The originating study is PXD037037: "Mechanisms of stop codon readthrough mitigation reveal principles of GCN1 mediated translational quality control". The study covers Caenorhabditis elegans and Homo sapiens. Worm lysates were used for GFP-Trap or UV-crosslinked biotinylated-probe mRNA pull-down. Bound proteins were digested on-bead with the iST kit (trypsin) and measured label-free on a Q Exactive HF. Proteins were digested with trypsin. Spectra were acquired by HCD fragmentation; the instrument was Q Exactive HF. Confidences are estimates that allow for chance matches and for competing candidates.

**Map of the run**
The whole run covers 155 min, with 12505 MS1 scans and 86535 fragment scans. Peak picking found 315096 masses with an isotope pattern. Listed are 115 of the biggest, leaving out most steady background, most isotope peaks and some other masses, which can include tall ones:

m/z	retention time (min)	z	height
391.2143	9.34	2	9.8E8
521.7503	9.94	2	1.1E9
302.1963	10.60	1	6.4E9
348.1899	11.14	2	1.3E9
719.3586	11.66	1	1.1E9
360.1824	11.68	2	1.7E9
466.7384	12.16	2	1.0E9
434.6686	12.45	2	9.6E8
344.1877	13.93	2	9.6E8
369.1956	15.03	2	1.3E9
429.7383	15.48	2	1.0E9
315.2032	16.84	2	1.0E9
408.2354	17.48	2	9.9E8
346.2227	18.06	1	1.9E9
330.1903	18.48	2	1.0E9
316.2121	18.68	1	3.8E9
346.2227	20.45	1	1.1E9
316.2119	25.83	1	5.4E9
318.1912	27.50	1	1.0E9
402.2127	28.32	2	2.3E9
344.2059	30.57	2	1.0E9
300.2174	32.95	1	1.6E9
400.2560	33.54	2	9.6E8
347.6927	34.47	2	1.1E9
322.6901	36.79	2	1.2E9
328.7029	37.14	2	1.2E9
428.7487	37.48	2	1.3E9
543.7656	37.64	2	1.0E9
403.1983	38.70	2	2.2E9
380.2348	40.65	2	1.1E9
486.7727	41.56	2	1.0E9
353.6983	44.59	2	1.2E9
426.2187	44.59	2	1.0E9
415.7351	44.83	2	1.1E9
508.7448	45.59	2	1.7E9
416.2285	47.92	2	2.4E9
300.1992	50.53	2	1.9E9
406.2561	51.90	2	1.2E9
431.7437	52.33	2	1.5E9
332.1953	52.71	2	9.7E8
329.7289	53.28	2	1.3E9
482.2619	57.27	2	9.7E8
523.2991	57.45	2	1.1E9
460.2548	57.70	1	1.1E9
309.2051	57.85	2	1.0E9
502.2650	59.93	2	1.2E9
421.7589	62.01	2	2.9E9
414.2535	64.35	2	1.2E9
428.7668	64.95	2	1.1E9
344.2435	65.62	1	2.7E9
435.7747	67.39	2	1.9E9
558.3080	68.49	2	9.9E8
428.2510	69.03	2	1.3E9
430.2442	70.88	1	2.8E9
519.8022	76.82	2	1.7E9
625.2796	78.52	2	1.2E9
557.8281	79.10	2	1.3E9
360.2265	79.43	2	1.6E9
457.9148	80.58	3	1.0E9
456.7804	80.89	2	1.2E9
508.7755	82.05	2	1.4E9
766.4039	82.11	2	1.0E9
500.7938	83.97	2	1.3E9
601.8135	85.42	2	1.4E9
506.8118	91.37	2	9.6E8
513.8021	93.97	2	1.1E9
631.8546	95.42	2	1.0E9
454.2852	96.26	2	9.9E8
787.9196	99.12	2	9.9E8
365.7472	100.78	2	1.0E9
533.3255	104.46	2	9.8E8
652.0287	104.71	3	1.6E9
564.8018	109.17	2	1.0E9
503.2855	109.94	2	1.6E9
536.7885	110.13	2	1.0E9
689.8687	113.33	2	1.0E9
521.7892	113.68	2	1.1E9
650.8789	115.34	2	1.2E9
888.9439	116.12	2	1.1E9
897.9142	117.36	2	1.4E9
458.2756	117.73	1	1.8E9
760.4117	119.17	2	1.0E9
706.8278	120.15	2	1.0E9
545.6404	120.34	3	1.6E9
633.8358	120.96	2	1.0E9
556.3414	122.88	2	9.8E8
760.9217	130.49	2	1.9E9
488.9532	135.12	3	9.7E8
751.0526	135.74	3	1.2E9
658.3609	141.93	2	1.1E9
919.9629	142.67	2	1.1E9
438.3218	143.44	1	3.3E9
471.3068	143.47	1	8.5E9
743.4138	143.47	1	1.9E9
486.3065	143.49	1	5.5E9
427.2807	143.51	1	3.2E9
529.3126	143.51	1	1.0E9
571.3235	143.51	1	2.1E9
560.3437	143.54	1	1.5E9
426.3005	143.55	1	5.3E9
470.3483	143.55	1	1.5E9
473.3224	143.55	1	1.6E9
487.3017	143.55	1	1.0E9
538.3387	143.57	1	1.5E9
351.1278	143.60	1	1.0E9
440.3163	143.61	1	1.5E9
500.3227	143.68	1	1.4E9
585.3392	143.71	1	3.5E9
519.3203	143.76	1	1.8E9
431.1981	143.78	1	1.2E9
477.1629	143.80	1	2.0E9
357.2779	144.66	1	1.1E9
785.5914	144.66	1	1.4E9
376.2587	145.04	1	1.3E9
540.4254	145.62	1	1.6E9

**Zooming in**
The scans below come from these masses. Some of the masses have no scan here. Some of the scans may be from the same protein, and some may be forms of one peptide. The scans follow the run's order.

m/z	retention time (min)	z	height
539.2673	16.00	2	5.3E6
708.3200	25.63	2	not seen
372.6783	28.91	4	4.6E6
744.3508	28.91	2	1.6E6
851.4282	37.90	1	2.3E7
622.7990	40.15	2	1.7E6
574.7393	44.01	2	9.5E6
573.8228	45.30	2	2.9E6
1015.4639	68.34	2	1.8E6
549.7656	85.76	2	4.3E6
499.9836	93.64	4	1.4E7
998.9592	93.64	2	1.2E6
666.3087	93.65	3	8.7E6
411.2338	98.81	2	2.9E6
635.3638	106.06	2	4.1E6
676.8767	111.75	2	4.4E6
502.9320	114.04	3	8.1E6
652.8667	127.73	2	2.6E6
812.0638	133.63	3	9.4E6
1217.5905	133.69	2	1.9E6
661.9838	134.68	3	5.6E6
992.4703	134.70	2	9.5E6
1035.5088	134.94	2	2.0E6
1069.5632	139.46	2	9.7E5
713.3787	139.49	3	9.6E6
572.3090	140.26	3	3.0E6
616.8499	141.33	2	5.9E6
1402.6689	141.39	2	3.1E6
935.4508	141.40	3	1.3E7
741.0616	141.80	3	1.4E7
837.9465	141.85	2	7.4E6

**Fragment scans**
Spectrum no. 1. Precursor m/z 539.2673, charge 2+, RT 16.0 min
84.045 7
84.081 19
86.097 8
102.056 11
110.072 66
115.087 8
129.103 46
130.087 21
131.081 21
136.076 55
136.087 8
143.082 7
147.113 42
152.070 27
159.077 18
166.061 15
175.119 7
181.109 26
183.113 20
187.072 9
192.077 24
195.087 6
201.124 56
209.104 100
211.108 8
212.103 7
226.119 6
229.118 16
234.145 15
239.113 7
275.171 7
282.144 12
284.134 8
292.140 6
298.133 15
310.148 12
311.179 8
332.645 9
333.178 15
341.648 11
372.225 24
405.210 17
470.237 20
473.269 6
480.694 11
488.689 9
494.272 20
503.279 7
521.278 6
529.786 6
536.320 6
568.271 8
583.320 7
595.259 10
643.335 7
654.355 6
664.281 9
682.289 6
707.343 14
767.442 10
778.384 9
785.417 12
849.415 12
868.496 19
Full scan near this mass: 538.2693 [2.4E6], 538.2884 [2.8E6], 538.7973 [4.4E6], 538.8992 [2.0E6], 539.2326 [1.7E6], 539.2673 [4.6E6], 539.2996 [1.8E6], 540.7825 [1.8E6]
Peaks accounted for: imm. E-18 (84.045); imm. K-17 (84.081); a1 (102.056); y1-18 (129.103); y1-17 (130.087); y1 (147.113); a2 (201.124); b2-18 (211.108); b2 (229.118); y2 (275.171); b3-18 (282.144); y3 (372.225); y4 (473.269); y6 (707.343); y7 (778.384); y8-64 (785.417); y8 (849.415)
Possible peptides: {"EVAASM[+15.9949]TPQK": "near certain, 99%"}
Source protein: TPM domain-containing protein (CELE_Y12A6A.1, Q9XXJ4)

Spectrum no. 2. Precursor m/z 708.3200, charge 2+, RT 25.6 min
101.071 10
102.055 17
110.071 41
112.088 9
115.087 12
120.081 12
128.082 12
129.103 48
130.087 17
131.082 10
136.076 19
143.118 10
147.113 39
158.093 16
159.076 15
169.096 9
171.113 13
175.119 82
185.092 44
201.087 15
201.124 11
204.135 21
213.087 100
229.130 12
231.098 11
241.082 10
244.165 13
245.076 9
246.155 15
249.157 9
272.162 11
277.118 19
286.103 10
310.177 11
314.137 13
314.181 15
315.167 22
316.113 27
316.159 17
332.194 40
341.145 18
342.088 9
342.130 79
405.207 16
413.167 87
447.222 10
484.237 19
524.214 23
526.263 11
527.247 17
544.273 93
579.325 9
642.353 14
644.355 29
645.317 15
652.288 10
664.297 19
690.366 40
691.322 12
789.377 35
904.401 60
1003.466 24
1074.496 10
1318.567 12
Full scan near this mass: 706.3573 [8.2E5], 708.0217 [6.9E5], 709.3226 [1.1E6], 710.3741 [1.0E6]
Peaks accounted for: imm. Q (101.071); imm. E (102.055); y1-18 (129.103); y1-17 (130.087); internal-AV-28 (143.118); y1 (147.113); internal-AV (171.113); a2 (185.092); internal-EA (201.087); y2 (204.135); b2 (213.087); internal-DE (245.076); a3 (314.137); y3-18 (314.181); y3-17 (315.167); internal-DEA (316.113); y3 (332.194); internal-PDQ (341.145); b3 (342.130); b4 (413.167); y4 (447.222); y5-18 (526.263); y5-17 (527.247); y5 (544.273); y6 (645.317); y8 (789.377); y9 (904.401); y10 (1003.466); y11 (1074.496); y13 (1318.567)
Possible peptides: {"PDEAVDGSTPDQGK": "near certain, 99%"}
Source protein: RING-type E3 ubiquitin transferase (znf-598, A0A5K1ICF1)

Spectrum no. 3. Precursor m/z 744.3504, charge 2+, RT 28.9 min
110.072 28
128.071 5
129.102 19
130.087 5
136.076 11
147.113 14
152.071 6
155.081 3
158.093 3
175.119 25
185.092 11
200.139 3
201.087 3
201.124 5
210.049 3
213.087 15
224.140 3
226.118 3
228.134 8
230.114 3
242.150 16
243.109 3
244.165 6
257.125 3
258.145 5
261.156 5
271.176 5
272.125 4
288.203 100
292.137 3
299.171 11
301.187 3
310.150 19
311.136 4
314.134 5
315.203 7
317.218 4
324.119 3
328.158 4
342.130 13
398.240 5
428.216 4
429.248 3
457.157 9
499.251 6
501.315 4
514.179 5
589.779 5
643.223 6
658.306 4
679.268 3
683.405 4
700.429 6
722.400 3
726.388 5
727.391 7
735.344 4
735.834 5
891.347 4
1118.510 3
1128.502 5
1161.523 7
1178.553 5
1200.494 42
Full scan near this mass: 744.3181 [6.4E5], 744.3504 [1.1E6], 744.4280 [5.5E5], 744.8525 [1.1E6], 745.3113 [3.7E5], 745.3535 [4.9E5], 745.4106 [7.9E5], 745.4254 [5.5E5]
Peaks accounted for: imm. H (110.072); imm. Y (136.076); b2-18 (155.081); y1-17 (158.093); y1 (175.119); internal-PD-28 (185.092); internal-PD (213.087); y2-17 (271.176); y2 (288.203); b3-18 (292.137); b3 (310.150); internal-PDE-18 (324.119); internal-PDE (342.130); internal-PDED (457.157); y9^2 (589.779); y10^2 (658.306); y5 (722.400); precursor-18^2 (735.344); precursor-17^2 (735.834); y9-17 (1161.523); y9 (1178.553); b10 (1200.494)
Possible peptides: {"TAHPDEDRYDIR": "very likely, 90%"}
Source protein: RING-type E3 ubiquitin transferase (znf-598, A0A5K1ICF1)

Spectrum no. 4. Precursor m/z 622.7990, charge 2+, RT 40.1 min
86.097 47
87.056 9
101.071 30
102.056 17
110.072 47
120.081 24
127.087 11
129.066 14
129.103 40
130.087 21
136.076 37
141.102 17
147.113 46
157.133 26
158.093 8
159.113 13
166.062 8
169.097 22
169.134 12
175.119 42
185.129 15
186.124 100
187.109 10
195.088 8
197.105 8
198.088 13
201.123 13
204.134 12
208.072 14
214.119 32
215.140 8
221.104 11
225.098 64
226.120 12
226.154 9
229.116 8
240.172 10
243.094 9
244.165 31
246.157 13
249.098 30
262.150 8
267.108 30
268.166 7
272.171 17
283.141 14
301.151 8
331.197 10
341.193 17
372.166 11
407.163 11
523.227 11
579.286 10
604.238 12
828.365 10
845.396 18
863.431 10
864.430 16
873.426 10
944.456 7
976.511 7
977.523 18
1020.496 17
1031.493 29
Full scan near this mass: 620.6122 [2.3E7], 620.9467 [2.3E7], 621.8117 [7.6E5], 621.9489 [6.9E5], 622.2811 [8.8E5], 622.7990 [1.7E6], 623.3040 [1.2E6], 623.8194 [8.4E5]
Peaks accounted for: imm. L/I (86.097); imm. N (87.056); imm. E (102.056); imm. H (110.072); imm. F (120.081); y1-18 (129.103); y1-17 (130.087); y1 (147.113); a2 (197.105); b2 (225.098); y2-18 (226.154); y2 (244.165); y3 (331.197); b3 (372.166); y10^2 (579.286); y8 (873.426); y9 (1020.496)
Possible peptides: {"SHFDNLEASPK": "near certain, 99%"}
Source protein: Receptor-mediated endocytosis protein 6 (rme-6, Q9GYH7)

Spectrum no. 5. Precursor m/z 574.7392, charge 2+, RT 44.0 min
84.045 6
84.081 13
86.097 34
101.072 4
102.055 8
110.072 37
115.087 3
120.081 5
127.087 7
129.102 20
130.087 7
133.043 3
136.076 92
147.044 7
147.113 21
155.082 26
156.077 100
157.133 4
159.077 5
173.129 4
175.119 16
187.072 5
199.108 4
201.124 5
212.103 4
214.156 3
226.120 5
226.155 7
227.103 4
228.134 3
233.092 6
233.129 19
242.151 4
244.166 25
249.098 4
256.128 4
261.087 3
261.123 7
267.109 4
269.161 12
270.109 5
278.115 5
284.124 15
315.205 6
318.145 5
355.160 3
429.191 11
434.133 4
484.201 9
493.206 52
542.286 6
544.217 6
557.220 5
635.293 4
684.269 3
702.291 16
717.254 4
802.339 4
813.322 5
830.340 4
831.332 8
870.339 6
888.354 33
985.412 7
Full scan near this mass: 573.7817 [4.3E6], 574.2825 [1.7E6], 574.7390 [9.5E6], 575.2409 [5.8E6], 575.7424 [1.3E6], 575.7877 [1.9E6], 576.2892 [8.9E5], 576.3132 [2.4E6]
Peaks accounted for: imm. E-18 (84.045); imm. L/I (86.097); imm. E (102.055); imm. H (110.072); internal-PG-28 (127.087); imm. C(cam) (133.043); imm. Y (136.076); internal-PG (155.082); y1 (156.077); internal-GT (159.077); internal-GE (187.072); a2 (233.129); b2 (261.123); y2 (269.161); internal-PGE (284.124); b3 (318.145); y3 (429.191); internal-GTDC[+57.0215] (434.133); y9-18^2 (484.201); y9^2 (493.206); y4 (544.217); internal-PGEGTD (557.220); y6 (702.291); y7-18 (813.322); y7 (831.332); y8-18 (870.339); y8 (888.354); y9 (985.412)
Possible peptides: {"YPGEGTDC[+57.0215]IH": "near certain, 99%"}
Source protein: TransThyretin-Related family domain (ttr-24, Q9XXR4)

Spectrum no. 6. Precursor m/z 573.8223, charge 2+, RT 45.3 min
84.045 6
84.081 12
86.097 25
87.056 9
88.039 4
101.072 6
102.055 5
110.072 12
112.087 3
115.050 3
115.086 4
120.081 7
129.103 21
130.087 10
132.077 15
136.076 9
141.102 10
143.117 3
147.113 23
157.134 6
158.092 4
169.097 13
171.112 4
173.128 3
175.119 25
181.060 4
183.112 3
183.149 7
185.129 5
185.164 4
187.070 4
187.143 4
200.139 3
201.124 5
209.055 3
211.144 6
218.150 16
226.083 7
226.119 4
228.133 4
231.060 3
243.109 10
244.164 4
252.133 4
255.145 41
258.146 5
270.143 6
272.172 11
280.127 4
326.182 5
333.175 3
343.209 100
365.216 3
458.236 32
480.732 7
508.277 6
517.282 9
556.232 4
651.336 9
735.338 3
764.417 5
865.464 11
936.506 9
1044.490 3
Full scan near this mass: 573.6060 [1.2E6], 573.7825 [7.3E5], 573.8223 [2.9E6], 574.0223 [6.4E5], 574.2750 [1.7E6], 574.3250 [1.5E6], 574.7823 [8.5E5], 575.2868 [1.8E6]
Peaks accounted for: imm. Q-17 (84.045); imm. K-17 (84.081); imm. L/I (86.097); imm. Q (101.072); y1-18 (129.103); y1-17 (130.087); y1 (147.113); a2 (183.149); b2 (211.144); internal-PAT-18 (252.133); y2-17 (258.146); internal-PAT (270.143); b4-18 (365.216); y10-18^2 (508.277); y10^2 (517.282); y6 (651.336); y7 (764.417); y8 (865.464); y9 (936.506)
Possible peptides: {"LPATISSTTQK": "near certain, 99%"}
Source protein: Receptor-mediated endocytosis protein 6 (rme-6, Q9GYH7)

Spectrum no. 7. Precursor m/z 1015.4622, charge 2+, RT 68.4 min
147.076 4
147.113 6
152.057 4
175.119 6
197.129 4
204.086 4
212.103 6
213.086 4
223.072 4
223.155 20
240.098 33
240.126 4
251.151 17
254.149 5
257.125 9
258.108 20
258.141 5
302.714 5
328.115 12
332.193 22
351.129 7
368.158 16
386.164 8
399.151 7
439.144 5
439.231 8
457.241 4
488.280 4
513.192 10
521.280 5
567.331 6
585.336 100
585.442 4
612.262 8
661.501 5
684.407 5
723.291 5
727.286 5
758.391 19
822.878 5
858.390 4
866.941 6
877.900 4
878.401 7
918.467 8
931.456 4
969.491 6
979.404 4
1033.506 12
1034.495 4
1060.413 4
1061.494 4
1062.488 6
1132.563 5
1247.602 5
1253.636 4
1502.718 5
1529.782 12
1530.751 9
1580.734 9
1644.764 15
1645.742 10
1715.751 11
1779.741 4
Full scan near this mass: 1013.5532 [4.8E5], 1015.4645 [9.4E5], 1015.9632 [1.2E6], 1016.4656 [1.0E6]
Peaks accounted for: y1 (147.113); internal-VP (197.129); internal-PD (213.086); b2-18 (240.098); internal-VPG (254.149); internal-QQ (257.125); b2 (258.108); y2-17 (258.141); internal-PDD (328.115); y3 (332.193); b3-18 (368.158); b3 (386.164); internal-PDDA (399.151); internal-PGVGQ (439.231); y5 (488.280); internal-PDDAN (513.192); y6 (585.336); internal-PDDANV (612.262); y7 (684.407); y16^2 (822.878); y17-18^2 (877.900); y17-17^2 (878.401); y9 (918.467); b9-18 (979.404); y10 (1033.506); y11 (1132.563); y16 (1644.764)
Possible peptides: {"EQQPDDANVDSM[+15.9949]VPGVGQK": "near certain, 99%"}
Source protein: MTTase N-terminal domain-containing protein (CELE_Y92H12BL.4, Q9BKW0)

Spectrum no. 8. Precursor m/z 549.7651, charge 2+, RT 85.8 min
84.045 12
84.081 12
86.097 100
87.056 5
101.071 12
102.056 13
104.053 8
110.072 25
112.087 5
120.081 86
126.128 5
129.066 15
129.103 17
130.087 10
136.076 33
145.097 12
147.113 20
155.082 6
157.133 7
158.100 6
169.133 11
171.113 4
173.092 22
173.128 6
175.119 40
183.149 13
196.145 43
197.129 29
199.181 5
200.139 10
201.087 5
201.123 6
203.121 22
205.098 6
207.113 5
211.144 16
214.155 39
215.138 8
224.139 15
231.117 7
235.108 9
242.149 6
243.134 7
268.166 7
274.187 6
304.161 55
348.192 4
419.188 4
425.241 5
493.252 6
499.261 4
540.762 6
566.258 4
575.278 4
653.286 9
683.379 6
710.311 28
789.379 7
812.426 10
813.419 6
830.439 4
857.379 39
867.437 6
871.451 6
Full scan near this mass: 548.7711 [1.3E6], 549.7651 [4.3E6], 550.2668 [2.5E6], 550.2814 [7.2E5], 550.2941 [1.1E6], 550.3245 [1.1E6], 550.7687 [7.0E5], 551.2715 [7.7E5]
Peaks accounted for: imm. E-18 (84.045); imm. L/I (86.097); a1 (101.071); imm. E (102.056); imm. R-17 (112.087); imm. F (120.081); y1 (175.119); internal-FG (205.098); internal-SF-28 (207.113); a2 (214.155); b2-18 (224.139); internal-SF (235.108); b2 (242.149); y2 (304.161); y3 (419.188); precursor-18^2 (540.762); y4 (566.258); y5 (653.286); y6 (710.311); y7 (857.379)
Possible peptides: {"QIFGSFDER": "near certain, 99%"}
Source protein: TPM domain-containing protein (CELE_Y12A6A.1, Q9XXJ4)

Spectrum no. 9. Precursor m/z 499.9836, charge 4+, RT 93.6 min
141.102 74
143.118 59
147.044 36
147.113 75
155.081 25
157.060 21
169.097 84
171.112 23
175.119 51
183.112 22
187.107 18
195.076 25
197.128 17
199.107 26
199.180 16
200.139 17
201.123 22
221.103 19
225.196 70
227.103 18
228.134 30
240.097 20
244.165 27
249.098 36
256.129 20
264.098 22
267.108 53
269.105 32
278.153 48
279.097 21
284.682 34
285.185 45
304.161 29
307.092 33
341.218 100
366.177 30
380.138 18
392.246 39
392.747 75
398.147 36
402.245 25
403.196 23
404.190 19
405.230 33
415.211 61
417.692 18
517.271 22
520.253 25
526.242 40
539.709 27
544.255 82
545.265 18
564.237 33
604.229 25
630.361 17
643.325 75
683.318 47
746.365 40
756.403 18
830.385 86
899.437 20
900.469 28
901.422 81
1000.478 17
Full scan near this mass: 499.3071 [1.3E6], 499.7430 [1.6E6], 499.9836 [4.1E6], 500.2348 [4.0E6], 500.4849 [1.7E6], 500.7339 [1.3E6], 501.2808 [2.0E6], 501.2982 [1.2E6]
Peaks accounted for: y1 (147.113); b2-17 (195.076); y2 (278.153); y3 (415.211); b7^2 (417.692); y4-18 (526.242); y4 (544.255); y5 (643.325); y6 (756.403); y8 (1000.478)
Possible peptides: {"NPENIEHYDELVEHMK": "near certain, 99%"}
Source protein: Alpha-1,3/1,6-mannosyltransferase ALG2 (algn-2, Q19265)

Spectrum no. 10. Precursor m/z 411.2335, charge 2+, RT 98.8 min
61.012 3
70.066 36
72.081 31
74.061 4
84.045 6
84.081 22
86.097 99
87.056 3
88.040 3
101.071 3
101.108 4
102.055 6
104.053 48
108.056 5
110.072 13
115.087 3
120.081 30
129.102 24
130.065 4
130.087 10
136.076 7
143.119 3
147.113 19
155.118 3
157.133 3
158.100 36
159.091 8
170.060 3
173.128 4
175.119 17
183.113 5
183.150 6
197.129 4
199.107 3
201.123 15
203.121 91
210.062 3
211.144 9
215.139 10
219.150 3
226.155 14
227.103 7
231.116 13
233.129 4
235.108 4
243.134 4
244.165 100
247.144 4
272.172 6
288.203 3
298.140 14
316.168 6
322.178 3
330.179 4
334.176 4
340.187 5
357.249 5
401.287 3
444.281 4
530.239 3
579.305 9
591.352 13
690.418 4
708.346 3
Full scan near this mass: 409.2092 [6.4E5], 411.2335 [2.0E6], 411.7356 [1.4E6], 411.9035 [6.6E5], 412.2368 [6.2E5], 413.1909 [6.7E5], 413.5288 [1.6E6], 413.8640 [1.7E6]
Peaks accounted for: imm. P (70.066); imm. V (72.081); imm. K-17 (84.081); imm. L/I (86.097); imm. K (101.108); imm. M (104.053); imm. F (120.081); y1-18 (129.102); y1-17 (130.087); y1 (147.113); internal-SI-28 (173.128); internal-SI-18 (183.113); internal-IP-28 (183.150); internal-SI (201.123); a2 (203.121); internal-IP (211.144); internal-VF-28 (219.150); y2-18 (226.155); b2 (231.116); internal-FS (235.108); y2 (244.165); internal-VF (247.144); internal-VFS-18 (316.168); internal-VFS (334.176); y3 (357.249); y4 (444.281); y5 (591.352); y6 (690.418)
Possible peptides: {"MVFSIPK": "near certain, 99%"}
Source protein: Gem-associated protein 2 (smi-1, Q9N405)

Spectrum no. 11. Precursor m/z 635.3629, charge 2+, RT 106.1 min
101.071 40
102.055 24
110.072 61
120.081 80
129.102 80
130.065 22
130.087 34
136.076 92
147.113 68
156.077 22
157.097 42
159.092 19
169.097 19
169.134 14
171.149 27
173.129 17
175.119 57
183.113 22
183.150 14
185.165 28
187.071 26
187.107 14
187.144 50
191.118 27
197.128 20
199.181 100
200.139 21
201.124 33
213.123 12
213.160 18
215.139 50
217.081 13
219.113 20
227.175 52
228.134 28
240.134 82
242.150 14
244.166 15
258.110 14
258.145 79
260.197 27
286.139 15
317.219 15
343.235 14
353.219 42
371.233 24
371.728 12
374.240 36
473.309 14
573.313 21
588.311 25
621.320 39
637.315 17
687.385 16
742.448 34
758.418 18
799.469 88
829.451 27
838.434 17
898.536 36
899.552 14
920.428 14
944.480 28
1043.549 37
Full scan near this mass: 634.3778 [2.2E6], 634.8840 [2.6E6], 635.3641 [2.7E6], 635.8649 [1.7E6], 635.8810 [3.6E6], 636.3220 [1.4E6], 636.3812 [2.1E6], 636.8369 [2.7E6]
Peaks accounted for: imm. Q (101.071); y1 (175.119); a2 (199.181); b2 (227.175); y5 (588.311); y6 (687.385); y7 (758.418); y8 (829.451); y9 (944.480); y10 (1043.549)
Possible peptides: {"LIVDAAVGLQDR": "near certain, 99%"}
Source protein: Alpha-1,3/1,6-mannosyltransferase ALG2 (algn-2, Q19265)

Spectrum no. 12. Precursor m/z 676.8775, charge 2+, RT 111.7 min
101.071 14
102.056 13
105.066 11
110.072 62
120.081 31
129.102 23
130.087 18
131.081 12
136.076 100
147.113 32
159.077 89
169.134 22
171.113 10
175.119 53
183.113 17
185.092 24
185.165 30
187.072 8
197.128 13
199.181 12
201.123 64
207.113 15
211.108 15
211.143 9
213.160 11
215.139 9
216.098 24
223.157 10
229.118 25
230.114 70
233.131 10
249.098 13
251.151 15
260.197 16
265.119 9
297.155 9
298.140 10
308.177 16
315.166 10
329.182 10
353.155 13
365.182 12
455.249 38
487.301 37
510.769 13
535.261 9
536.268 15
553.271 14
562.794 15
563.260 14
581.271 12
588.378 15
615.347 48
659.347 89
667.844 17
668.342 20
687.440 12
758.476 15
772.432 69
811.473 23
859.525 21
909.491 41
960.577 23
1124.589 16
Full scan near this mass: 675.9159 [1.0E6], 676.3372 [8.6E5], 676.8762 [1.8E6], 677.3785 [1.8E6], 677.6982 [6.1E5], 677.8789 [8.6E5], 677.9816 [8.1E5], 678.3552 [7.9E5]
Peaks accounted for: y1-18 (129.102); y1-17 (130.087); a2 (131.081); imm. Y (136.076); y1 (147.113); b2 (159.077); b3 (230.114); y2 (260.197); internal-VTN-18 (297.155); internal-VTN (315.166); internal-TNI (329.182); y5 (588.378); y6 (687.440); y7 (758.476); y8 (859.525); y9 (960.577)
Possible peptides: {"TGAYTTAVTNILK": "near certain, 99%"}
Source protein: TPM domain-containing protein (CELE_Y12A6A.1, Q9XXJ4)

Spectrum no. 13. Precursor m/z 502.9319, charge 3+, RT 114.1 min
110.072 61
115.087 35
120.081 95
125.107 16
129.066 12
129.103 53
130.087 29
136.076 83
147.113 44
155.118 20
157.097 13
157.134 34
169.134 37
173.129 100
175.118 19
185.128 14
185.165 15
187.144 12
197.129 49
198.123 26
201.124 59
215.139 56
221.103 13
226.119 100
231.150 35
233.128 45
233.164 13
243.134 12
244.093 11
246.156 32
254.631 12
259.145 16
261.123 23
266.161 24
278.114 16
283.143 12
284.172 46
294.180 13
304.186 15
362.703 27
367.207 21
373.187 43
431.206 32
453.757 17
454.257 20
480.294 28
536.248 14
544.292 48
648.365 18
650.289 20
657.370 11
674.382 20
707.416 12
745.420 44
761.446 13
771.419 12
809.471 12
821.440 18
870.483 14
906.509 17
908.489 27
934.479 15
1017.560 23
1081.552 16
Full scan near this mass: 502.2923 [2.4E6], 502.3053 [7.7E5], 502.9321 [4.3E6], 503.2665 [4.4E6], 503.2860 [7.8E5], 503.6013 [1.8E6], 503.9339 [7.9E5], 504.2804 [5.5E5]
Peaks accounted for: imm. H (110.072); imm. F (120.081); y1-18 (129.103); y1-17 (130.087); imm. Y (136.076); y1 (147.113); a2 (173.129); b2 (201.124); y2-18 (266.161); y2 (284.172); y3-64 (367.207); internal-PQF (373.187); y3 (431.206); y4-64 (480.294); internal-PQFY (536.248); y4 (544.292); internal-PQFYN (650.289); y5 (657.370); y6-64 (707.416); y6 (771.419); y7-64 (870.483); y7 (934.479); y8 (1081.552)
Possible peptides: {"LSPQFYNILM[+15.9949]HK": "near certain, 99%"}
Source protein: EF-hand domain-containing protein (CELE_M04F3.4, Q95Y96)

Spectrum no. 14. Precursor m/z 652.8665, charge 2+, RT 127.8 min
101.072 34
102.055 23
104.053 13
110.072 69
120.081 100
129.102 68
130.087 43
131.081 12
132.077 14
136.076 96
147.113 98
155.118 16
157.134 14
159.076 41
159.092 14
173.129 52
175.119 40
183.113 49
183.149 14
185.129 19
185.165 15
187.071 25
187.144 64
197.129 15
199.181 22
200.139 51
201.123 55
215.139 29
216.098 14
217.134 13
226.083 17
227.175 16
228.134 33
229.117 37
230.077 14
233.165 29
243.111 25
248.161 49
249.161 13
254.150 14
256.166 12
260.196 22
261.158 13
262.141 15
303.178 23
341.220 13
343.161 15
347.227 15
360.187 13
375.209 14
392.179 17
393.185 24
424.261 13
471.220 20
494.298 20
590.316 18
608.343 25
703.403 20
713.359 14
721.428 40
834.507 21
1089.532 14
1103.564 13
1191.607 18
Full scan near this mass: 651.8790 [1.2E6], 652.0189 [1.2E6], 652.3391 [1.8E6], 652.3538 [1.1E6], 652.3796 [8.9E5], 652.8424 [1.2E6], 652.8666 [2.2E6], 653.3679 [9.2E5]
Peaks accounted for: imm. Q (101.072); imm. F (120.081); y1-18 (129.102); y1-17 (130.087); y1 (147.113); a2 (201.123); b2 (229.117); y2 (248.161); internal-LIN (341.220); b3 (343.161); y3 (347.227); b4 (471.220); y4 (494.298); y5 (608.343); y6 (721.428); y7 (834.507)
Possible peptides: {"IN[+0.9840]NQLINFVTK": "very likely, 90%", "INN[+0.9840]QLINFVTK": "long shot, 5%"}
Source protein: TPM domain-containing protein (CELE_Y12A6A.1, Q9XXJ4)

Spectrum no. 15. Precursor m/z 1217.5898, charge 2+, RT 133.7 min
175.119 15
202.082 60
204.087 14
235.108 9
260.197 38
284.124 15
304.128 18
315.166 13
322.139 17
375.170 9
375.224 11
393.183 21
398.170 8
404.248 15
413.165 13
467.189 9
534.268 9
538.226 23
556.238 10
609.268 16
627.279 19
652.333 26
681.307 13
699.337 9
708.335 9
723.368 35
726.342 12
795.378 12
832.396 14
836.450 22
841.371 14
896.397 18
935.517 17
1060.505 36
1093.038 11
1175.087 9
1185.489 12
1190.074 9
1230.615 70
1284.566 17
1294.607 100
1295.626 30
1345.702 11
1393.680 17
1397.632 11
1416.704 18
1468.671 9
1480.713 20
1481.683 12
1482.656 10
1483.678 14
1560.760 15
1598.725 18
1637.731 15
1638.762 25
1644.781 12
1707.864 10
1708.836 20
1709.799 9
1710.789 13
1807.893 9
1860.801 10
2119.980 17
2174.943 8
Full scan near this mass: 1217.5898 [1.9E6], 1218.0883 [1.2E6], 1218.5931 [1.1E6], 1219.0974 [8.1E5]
Peaks accounted for: b2 (202.082); y2 (260.197); internal-PAD (284.124); b3 (315.166); y3 (375.224); internal-PADE (413.165); y6 (652.333); y7 (723.368); y8 (836.450); y9 (935.517); y19^2 (1060.505); y12 (1345.702); b13-17 (1482.656); y14 (1560.760); b14 (1598.725); y15 (1707.864); y19 (2119.980); b20 (2174.943)
Possible peptides: {"SNLPADEFSQC[+57.0215]HLVIAGGYDLK": "near certain, 99%"}
Source protein: Alpha-1,3/1,6-mannosyltransferase ALG2 (algn-2, Q19265)

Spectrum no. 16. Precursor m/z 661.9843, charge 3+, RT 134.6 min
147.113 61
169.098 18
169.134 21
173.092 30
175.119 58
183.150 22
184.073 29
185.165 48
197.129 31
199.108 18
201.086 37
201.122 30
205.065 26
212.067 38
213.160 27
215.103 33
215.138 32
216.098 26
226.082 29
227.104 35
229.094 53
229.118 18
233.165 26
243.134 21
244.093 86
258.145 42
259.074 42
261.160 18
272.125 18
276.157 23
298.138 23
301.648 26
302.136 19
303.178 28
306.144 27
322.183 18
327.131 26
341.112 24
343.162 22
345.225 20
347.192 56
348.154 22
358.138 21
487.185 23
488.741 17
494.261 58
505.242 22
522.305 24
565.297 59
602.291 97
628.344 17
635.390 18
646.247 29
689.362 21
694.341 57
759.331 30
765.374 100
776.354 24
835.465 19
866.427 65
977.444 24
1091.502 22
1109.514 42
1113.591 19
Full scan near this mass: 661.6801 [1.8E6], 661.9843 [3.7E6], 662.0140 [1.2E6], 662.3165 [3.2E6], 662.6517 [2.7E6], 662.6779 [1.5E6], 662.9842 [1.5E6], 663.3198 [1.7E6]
Peaks accounted for: y1 (147.113); b2-17 (212.067); b2 (229.094); y2-18 (258.145); internal-AEA (272.125); y2 (276.157); internal-TAE (302.136); internal-TGF (306.144); b3-17 (341.112); internal-VDQ (343.162); y3 (347.192); internal-EAF (348.154); b3 (358.138); y9-18^2 (488.741); y4 (494.261); y5 (565.297); b6-17 (646.247); y6 (694.341); b7-17 (759.331); y7 (765.374); b7 (776.354); y8 (866.427); y10-18 (1091.502); y10 (1109.514)
Possible peptides: {"NNETGFLVDQTAEAFAEK": "near certain, 99%"}
Source protein: Alpha-1,3/1,6-mannosyltransferase ALG2 (algn-2, Q19265)

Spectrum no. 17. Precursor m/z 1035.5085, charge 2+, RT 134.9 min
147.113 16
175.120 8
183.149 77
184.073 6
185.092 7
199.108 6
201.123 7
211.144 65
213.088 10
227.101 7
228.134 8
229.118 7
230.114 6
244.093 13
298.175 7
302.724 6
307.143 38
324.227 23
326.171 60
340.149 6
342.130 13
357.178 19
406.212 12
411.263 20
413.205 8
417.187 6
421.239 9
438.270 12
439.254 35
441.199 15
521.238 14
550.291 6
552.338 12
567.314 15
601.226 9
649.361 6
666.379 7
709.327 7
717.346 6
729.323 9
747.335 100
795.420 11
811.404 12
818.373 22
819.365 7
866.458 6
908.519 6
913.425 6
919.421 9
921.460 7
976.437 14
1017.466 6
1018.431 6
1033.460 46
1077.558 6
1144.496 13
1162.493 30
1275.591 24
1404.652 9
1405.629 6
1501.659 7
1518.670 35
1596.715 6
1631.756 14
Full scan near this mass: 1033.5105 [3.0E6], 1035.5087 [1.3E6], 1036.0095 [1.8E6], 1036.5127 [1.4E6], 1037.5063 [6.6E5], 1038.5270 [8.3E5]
Peaks accounted for: y1 (147.113); internal-PI-28 (183.149); internal-DP-28 (185.092); internal-PE-28 (199.108); a2 (201.123); internal-PI (211.144); internal-DP (213.088); internal-PE (227.101); internal-IN (228.134); b2 (229.118); internal-GTA (230.114); internal-NE (244.093); a3 (298.175); y2 (307.143); internal-PII (324.227); b3 (326.171); internal-PED (342.130); internal-INE (357.178); y3 (406.212); a4 (411.263); b4-18 (421.239); internal-PIIN (438.270); b4 (439.254); internal-PEDV (441.199); y4 (521.238); b5 (552.338); internal-PIINE (567.314); internal-PEDVC[+57.0215] (601.226); b6-17 (649.361); b6 (666.379); y6-18 (729.323); y6 (747.335); b7 (795.420); y7 (818.373); b8 (908.519); y8 (919.421); y17^2 (921.460); y9 (976.437); y10 (1033.460); y11-18 (1144.496); y11 (1162.493); y12 (1275.591); y14-17 (1501.659); y14 (1518.670); y15 (1631.756)
Possible peptides: {"LDPIINELEGGTAPEDVC[+57.0215]K": "near certain, 99%"}
Source protein: Saposin B-type domain-containing protein (spp-14, Q2XN18)

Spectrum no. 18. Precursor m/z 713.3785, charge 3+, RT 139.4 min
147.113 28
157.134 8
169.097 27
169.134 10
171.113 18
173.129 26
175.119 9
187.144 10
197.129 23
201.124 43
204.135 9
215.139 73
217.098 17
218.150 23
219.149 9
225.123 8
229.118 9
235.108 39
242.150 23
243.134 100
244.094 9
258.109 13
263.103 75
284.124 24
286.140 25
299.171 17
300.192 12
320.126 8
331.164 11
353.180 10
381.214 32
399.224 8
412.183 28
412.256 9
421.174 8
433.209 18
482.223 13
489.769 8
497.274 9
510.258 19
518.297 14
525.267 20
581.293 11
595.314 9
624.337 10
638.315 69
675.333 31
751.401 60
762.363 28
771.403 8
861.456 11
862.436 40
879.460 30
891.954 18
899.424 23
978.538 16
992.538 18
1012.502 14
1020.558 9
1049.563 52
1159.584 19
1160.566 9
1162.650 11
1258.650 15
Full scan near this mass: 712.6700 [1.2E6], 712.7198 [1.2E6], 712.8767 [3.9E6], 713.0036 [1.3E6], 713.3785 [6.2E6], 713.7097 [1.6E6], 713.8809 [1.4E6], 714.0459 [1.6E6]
Peaks accounted for: y1 (147.113); a2 (215.139); b2-18 (225.123); b2 (243.134); internal-PAD (284.124); internal-PADQ (412.183); internal-PADQI (525.267); internal-PADQIV (624.337); y6 (675.333); y7 (762.363); y16^2 (891.954); y8 (899.424); y9 (1012.502); y10 (1159.584); y11 (1258.650)
Possible peptides: {"LELPADQIVFLHSPSDTQK": "near certain, 99%"}
Source protein: Alpha-1,3/1,6-mannosyltransferase ALG2 (algn-2, Q19265)

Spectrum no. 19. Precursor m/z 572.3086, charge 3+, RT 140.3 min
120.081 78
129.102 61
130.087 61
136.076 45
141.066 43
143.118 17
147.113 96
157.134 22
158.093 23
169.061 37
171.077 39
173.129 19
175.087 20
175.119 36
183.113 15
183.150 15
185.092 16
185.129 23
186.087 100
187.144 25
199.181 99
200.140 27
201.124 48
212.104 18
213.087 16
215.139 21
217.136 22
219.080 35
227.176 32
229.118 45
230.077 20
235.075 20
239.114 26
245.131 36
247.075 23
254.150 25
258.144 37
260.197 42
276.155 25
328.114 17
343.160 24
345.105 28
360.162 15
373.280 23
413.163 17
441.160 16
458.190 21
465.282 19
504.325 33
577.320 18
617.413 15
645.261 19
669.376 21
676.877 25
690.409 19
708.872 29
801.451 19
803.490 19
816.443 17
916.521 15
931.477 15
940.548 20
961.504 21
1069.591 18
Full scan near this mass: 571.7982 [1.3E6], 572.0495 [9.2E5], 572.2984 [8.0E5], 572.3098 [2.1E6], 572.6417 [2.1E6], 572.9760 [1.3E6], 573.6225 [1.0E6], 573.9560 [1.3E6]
Peaks accounted for: y1-18 (129.102); y1-17 (130.087); y1 (147.113); a2 (158.093); b2-17 (169.061); b2 (186.087); y2-18 (258.144); y2 (276.155); internal-HLLT (465.282); y5 (577.320); y12-64^2 (676.877); y6 (690.409); y12^2 (708.872); y7 (803.490); y8 (940.548); y9 (1069.591)
Possible peptides: {"ANISM[+15.9949]IEHLLTTVEK": "near certain, 99%"}
Source protein: Metaxin-2 homolog (mtx-2, P34599)

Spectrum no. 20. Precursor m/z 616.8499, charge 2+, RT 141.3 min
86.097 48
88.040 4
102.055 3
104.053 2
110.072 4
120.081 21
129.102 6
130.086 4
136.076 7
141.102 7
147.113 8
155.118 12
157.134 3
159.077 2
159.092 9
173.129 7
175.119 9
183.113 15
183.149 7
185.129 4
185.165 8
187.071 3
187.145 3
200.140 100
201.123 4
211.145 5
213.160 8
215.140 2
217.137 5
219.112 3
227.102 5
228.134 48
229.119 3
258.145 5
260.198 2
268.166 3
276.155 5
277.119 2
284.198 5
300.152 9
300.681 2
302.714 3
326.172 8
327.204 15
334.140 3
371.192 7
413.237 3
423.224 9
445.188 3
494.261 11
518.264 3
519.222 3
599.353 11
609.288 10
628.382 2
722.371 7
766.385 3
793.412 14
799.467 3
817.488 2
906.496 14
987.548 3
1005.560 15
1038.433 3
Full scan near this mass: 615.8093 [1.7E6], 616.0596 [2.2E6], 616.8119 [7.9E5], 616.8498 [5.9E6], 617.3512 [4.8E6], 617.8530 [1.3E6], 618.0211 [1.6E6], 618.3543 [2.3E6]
Peaks accounted for: imm. L/I (86.097); imm. D (88.040); imm. E (102.055); imm. F (120.081); y1-18 (129.102); y1-17 (130.086); y1 (147.113); internal-LA-28 (157.134); internal-DA-28 (159.077); internal-LA (185.129); internal-IV-28 (185.165); internal-DA (187.071); a2 (200.140); internal-LD-28 (201.123); internal-IV (213.160); internal-AF (219.112); b2 (228.134); internal-LD (229.119); y2-18 (258.145); y2 (276.155); internal-FE (277.119); internal-VLA (284.198); b3 (327.204); internal-DAF (334.140); internal-ALDA (371.192); internal-LALD (413.237); y3 (423.224); y4 (494.261); y5 (609.288); y6 (722.371); y7 (793.412); y8 (906.496); y9-18 (987.548); y9 (1005.560)
Possible peptides: {"NIVLALDAFEK": "near certain, 99%"}
Source protein: Alpha-1,3/1,6-mannosyltransferase ALG2 (algn-2, Q19265)

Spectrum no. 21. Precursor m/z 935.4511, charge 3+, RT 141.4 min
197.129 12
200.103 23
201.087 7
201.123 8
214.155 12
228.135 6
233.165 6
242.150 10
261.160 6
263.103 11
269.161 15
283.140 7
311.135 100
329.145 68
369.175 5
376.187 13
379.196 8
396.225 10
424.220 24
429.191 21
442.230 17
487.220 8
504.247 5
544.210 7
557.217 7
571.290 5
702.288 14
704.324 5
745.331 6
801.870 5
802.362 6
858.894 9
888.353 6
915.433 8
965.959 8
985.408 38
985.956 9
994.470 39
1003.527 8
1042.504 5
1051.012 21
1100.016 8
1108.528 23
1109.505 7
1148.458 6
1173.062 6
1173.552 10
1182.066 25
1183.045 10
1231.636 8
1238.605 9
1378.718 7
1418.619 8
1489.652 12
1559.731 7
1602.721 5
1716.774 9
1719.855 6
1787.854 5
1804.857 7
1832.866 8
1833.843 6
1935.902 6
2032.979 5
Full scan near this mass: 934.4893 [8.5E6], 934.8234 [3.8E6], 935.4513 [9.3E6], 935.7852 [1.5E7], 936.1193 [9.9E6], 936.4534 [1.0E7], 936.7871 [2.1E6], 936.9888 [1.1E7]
Against scan 5, the neutral mass is about 1655.87 Da heavier. Recurring here: that scan's y2, y3, y6, y8 and y9.
Peaks accounted for: internal-AQ (200.103); b2 (201.087); internal-QL-28 (214.155); internal-LN (228.135); internal-LF-28 (233.165); internal-QL (242.150); internal-LF (261.160); internal-FD (263.103); y2 (269.161); b3-18 (311.135); b3 (329.145); internal-LFD (376.187); b4-18 (424.220); y3 (429.191); b4 (442.230); internal-QLFD (504.247); b5-18 (571.290); y6 (702.288); b6 (704.324); y13^2 (745.331); y14^2 (801.870); y15^2 (858.894); y8 (888.353); y16^2 (915.433); y17^2 (965.959); y9 (985.408); y18-17^2 (985.956); y18^2 (994.470); y19-17^2 (1042.504); y19^2 (1051.012); y20-17^2 (1100.016); y20^2 (1108.528); y10 (1148.458); y21-18^2 (1173.062); y21-17^2 (1173.552); y21^2 (1182.066); y22^2 (1238.605); y12 (1418.619); y13 (1489.652); y14 (1602.721); y15 (1716.774)
Possible peptides: {"EAQLFDIGTLNLANRYPGEGTDC[+57.0215]IH": "near certain, 99%"}
Source protein: TransThyretin-Related family domain (ttr-24, Q9XXR4)

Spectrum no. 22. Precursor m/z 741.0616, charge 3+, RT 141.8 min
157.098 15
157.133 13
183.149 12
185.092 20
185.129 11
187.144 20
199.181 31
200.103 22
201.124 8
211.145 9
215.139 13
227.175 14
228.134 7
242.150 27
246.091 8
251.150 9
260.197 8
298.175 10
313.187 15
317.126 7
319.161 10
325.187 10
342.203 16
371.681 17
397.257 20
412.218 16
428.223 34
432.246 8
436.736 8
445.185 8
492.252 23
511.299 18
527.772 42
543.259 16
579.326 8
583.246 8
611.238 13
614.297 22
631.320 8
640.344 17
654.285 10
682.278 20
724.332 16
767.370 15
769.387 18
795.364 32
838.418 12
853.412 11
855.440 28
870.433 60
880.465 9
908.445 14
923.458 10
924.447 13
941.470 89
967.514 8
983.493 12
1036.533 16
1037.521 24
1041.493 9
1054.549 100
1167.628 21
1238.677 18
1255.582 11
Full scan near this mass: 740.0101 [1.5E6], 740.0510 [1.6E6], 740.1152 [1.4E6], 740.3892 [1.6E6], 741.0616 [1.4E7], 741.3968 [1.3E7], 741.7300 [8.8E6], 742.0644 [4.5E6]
Peaks accounted for: a2 (157.098); internal-AI-28 (157.133); internal-PI-28 (183.149); b2 (185.092); internal-AI (185.129); internal-II-28 (199.181); internal-AQ (200.103); internal-PI (211.145); internal-II (227.175); internal-IN (228.134); internal-QL (242.150); internal-NM (246.091); internal-HI (251.150); y2 (260.197); b3 (298.175); internal-AQL (313.187); internal-NMA (317.126); internal-PIN (325.187); y3 (397.257); b4 (412.218); internal-NMAQ (445.185); y4 (511.299); b5 (543.259); b6 (614.297); y5 (640.344); y6 (769.387); b8-17 (838.418); y7-17 (853.412); b8 (855.440); y7 (870.433); y8-18 (923.458); y8-17 (924.447); y8 (941.470); b9 (983.493); b10-18 (1036.533); b11 (1167.628); y11 (1238.677)
Possible peptides: {"SPINMAQLQAIIATEENHIK": "near certain, 98%"}
Source protein: TPM domain-containing protein (CELE_Y12A6A.1, Q9XXJ4)

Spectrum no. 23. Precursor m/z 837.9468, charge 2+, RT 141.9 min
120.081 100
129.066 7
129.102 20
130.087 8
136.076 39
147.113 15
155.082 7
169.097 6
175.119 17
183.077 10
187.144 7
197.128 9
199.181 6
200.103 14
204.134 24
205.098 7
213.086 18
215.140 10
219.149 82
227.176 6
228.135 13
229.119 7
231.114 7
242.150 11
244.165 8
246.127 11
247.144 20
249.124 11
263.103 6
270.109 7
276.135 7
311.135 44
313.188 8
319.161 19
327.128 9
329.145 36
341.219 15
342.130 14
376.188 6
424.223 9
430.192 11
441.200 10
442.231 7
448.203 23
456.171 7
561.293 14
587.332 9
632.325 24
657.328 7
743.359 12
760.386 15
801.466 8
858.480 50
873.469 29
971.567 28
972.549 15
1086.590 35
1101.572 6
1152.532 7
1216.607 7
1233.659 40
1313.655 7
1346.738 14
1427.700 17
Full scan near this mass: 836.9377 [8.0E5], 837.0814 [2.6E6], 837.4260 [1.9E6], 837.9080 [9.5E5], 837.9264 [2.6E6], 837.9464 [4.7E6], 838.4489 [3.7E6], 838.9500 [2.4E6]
Relative to scan 21, this peptide measures about 1129.45 Da lighter. Shared peaks include scan 21's b3 and b4. Shifted by that mass: that scan's y15 to 587.332 (y5 here).
Peaks accounted for: imm. F (120.081); y1 (175.119); b2-18 (183.077); b3-18 (311.135); internal-AQL (313.188); b3 (329.145); internal-LNL (341.219); internal-LFD (376.188); b4-18 (424.223); b4 (442.231); y5 (587.332); y7 (801.466); y8 (858.480); y9 (971.567); y10 (1086.590); y11 (1233.659); y12 (1346.738)
Possible peptides: {"EAQLFDIGTLNLANR": "near certain, 99%"}
Source protein: TransThyretin-Related family domain (ttr-24, Q9XXR4)
Probably mixed in: FVGGPDEVLQAIEDGK (2+, m/z 837.43): y1 (147.113); y2 (204.134); b2 (247.144); y3 (319.161); y4 (448.203); y6 (632.325); y7 (760.386); y8 (873.469); y10 (1101.572); y11 (1216.607); y12 (1313.655); y14 (1427.700)

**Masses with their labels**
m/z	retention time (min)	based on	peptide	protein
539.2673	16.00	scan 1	EVAASM[+15.9949]TPQK	TPM domain-containing protein (Q9XXJ4)
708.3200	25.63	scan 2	PDEAVDGSTPDQGK	znf-598
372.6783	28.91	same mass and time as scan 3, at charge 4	TAHPDEDRYDIR	znf-598
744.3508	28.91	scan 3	TAHPDEDRYDIR	znf-598
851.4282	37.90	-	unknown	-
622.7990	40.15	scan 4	SHFDNLEASPK	rme-6
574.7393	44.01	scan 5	YPGEGTDC[+57.0215]IH	ttr-24
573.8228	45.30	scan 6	LPATISSTTQK	rme-6
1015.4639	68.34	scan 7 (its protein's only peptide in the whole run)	EQQPDDANVDSM[+15.9949]VPGVGQK	MTTase N-terminal domain-containing protein (Q9BKW0) (rests on one peptide)
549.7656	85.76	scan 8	QIFGSFDER	TPM domain-containing protein (Q9XXJ4)
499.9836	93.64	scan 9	NPENIEHYDELVEHMK	algn-2
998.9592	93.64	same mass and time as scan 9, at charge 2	NPENIEHYDELVEHMK	algn-2
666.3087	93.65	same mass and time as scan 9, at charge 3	NPENIEHYDELVEHMK	algn-2
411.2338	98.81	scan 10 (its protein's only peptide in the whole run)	MVFSIPK	smi-1 (rests on one peptide)
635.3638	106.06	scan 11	LIVDAAVGLQDR	algn-2
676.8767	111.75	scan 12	TGAYTTAVTNILK	TPM domain-containing protein (Q9XXJ4)
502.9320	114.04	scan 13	LSPQFYNILM[+15.9949]HK	EF-hand domain-containing protein (Q95Y96)
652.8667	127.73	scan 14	IN[+0.9840]NQLINFVTK (site uncertain)	TPM domain-containing protein (Q9XXJ4)
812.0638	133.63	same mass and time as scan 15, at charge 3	SNLPADEFSQC[+57.0215]HLVIAGGYDLK	algn-2
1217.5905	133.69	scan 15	SNLPADEFSQC[+57.0215]HLVIAGGYDLK	algn-2
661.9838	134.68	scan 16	NNETGFLVDQTAEAFAEK	algn-2
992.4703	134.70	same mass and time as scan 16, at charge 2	NNETGFLVDQTAEAFAEK	algn-2
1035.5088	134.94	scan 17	LDPIINELEGGTAPEDVC[+57.0215]K	spp-14
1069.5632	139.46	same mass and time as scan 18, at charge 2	LELPADQIVFLHSPSDTQK	algn-2
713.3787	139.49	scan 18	LELPADQIVFLHSPSDTQK	algn-2
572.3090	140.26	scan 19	ANISM[+15.9949]IEHLLTTVEK	mtx-2
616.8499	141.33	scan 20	NIVLALDAFEK	algn-2
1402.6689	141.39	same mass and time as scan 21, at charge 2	EAQLFDIGTLNLANRYPGEGTDC[+57.0215]IH	ttr-24
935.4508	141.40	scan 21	EAQLFDIGTLNLANRYPGEGTDC[+57.0215]IH	ttr-24
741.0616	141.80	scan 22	SPINMAQLQAIIATEENHIK	TPM domain-containing protein (Q9XXJ4)
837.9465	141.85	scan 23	EAQLFDIGTLNLANR	ttr-24

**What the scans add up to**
- Scans 1, 8, 12, 14 and 22: 5 peptides of TPM domain-containing protein (CELE_Y12A6A.1, Q9XXJ4). These scans cover residues 60-70 and 127-178 of its 209 residues.
- Scans 2 and 3: 2 peptides of RING-type E3 ubiquitin transferase (znf-598, A0A5K1ICF1). These scans cover residues 2-15 and 154-165 of its 927 residues.
- Scans 4 and 6: 2 peptides of Receptor-mediated endocytosis protein 6 (rme-6, Q9GYH7). These scans cover residues 450-471 of its 1093 residues.
- Scans 5, 21 and 23: 3 peptides of TransThyretin-Related family domain (ttr-24, Q9XXR4). These scans cover residues 117-141 of its 141 residues.
- Scans 9, 11, 15, 16, 18 and 20: 6 peptides of Alpha-1,3/1,6-mannosyltransferase ALG2 (algn-2, Q19265). These scans cover residues 19-30, 223-233, 236-273, 275-293 and 340-357 of its 400 residues.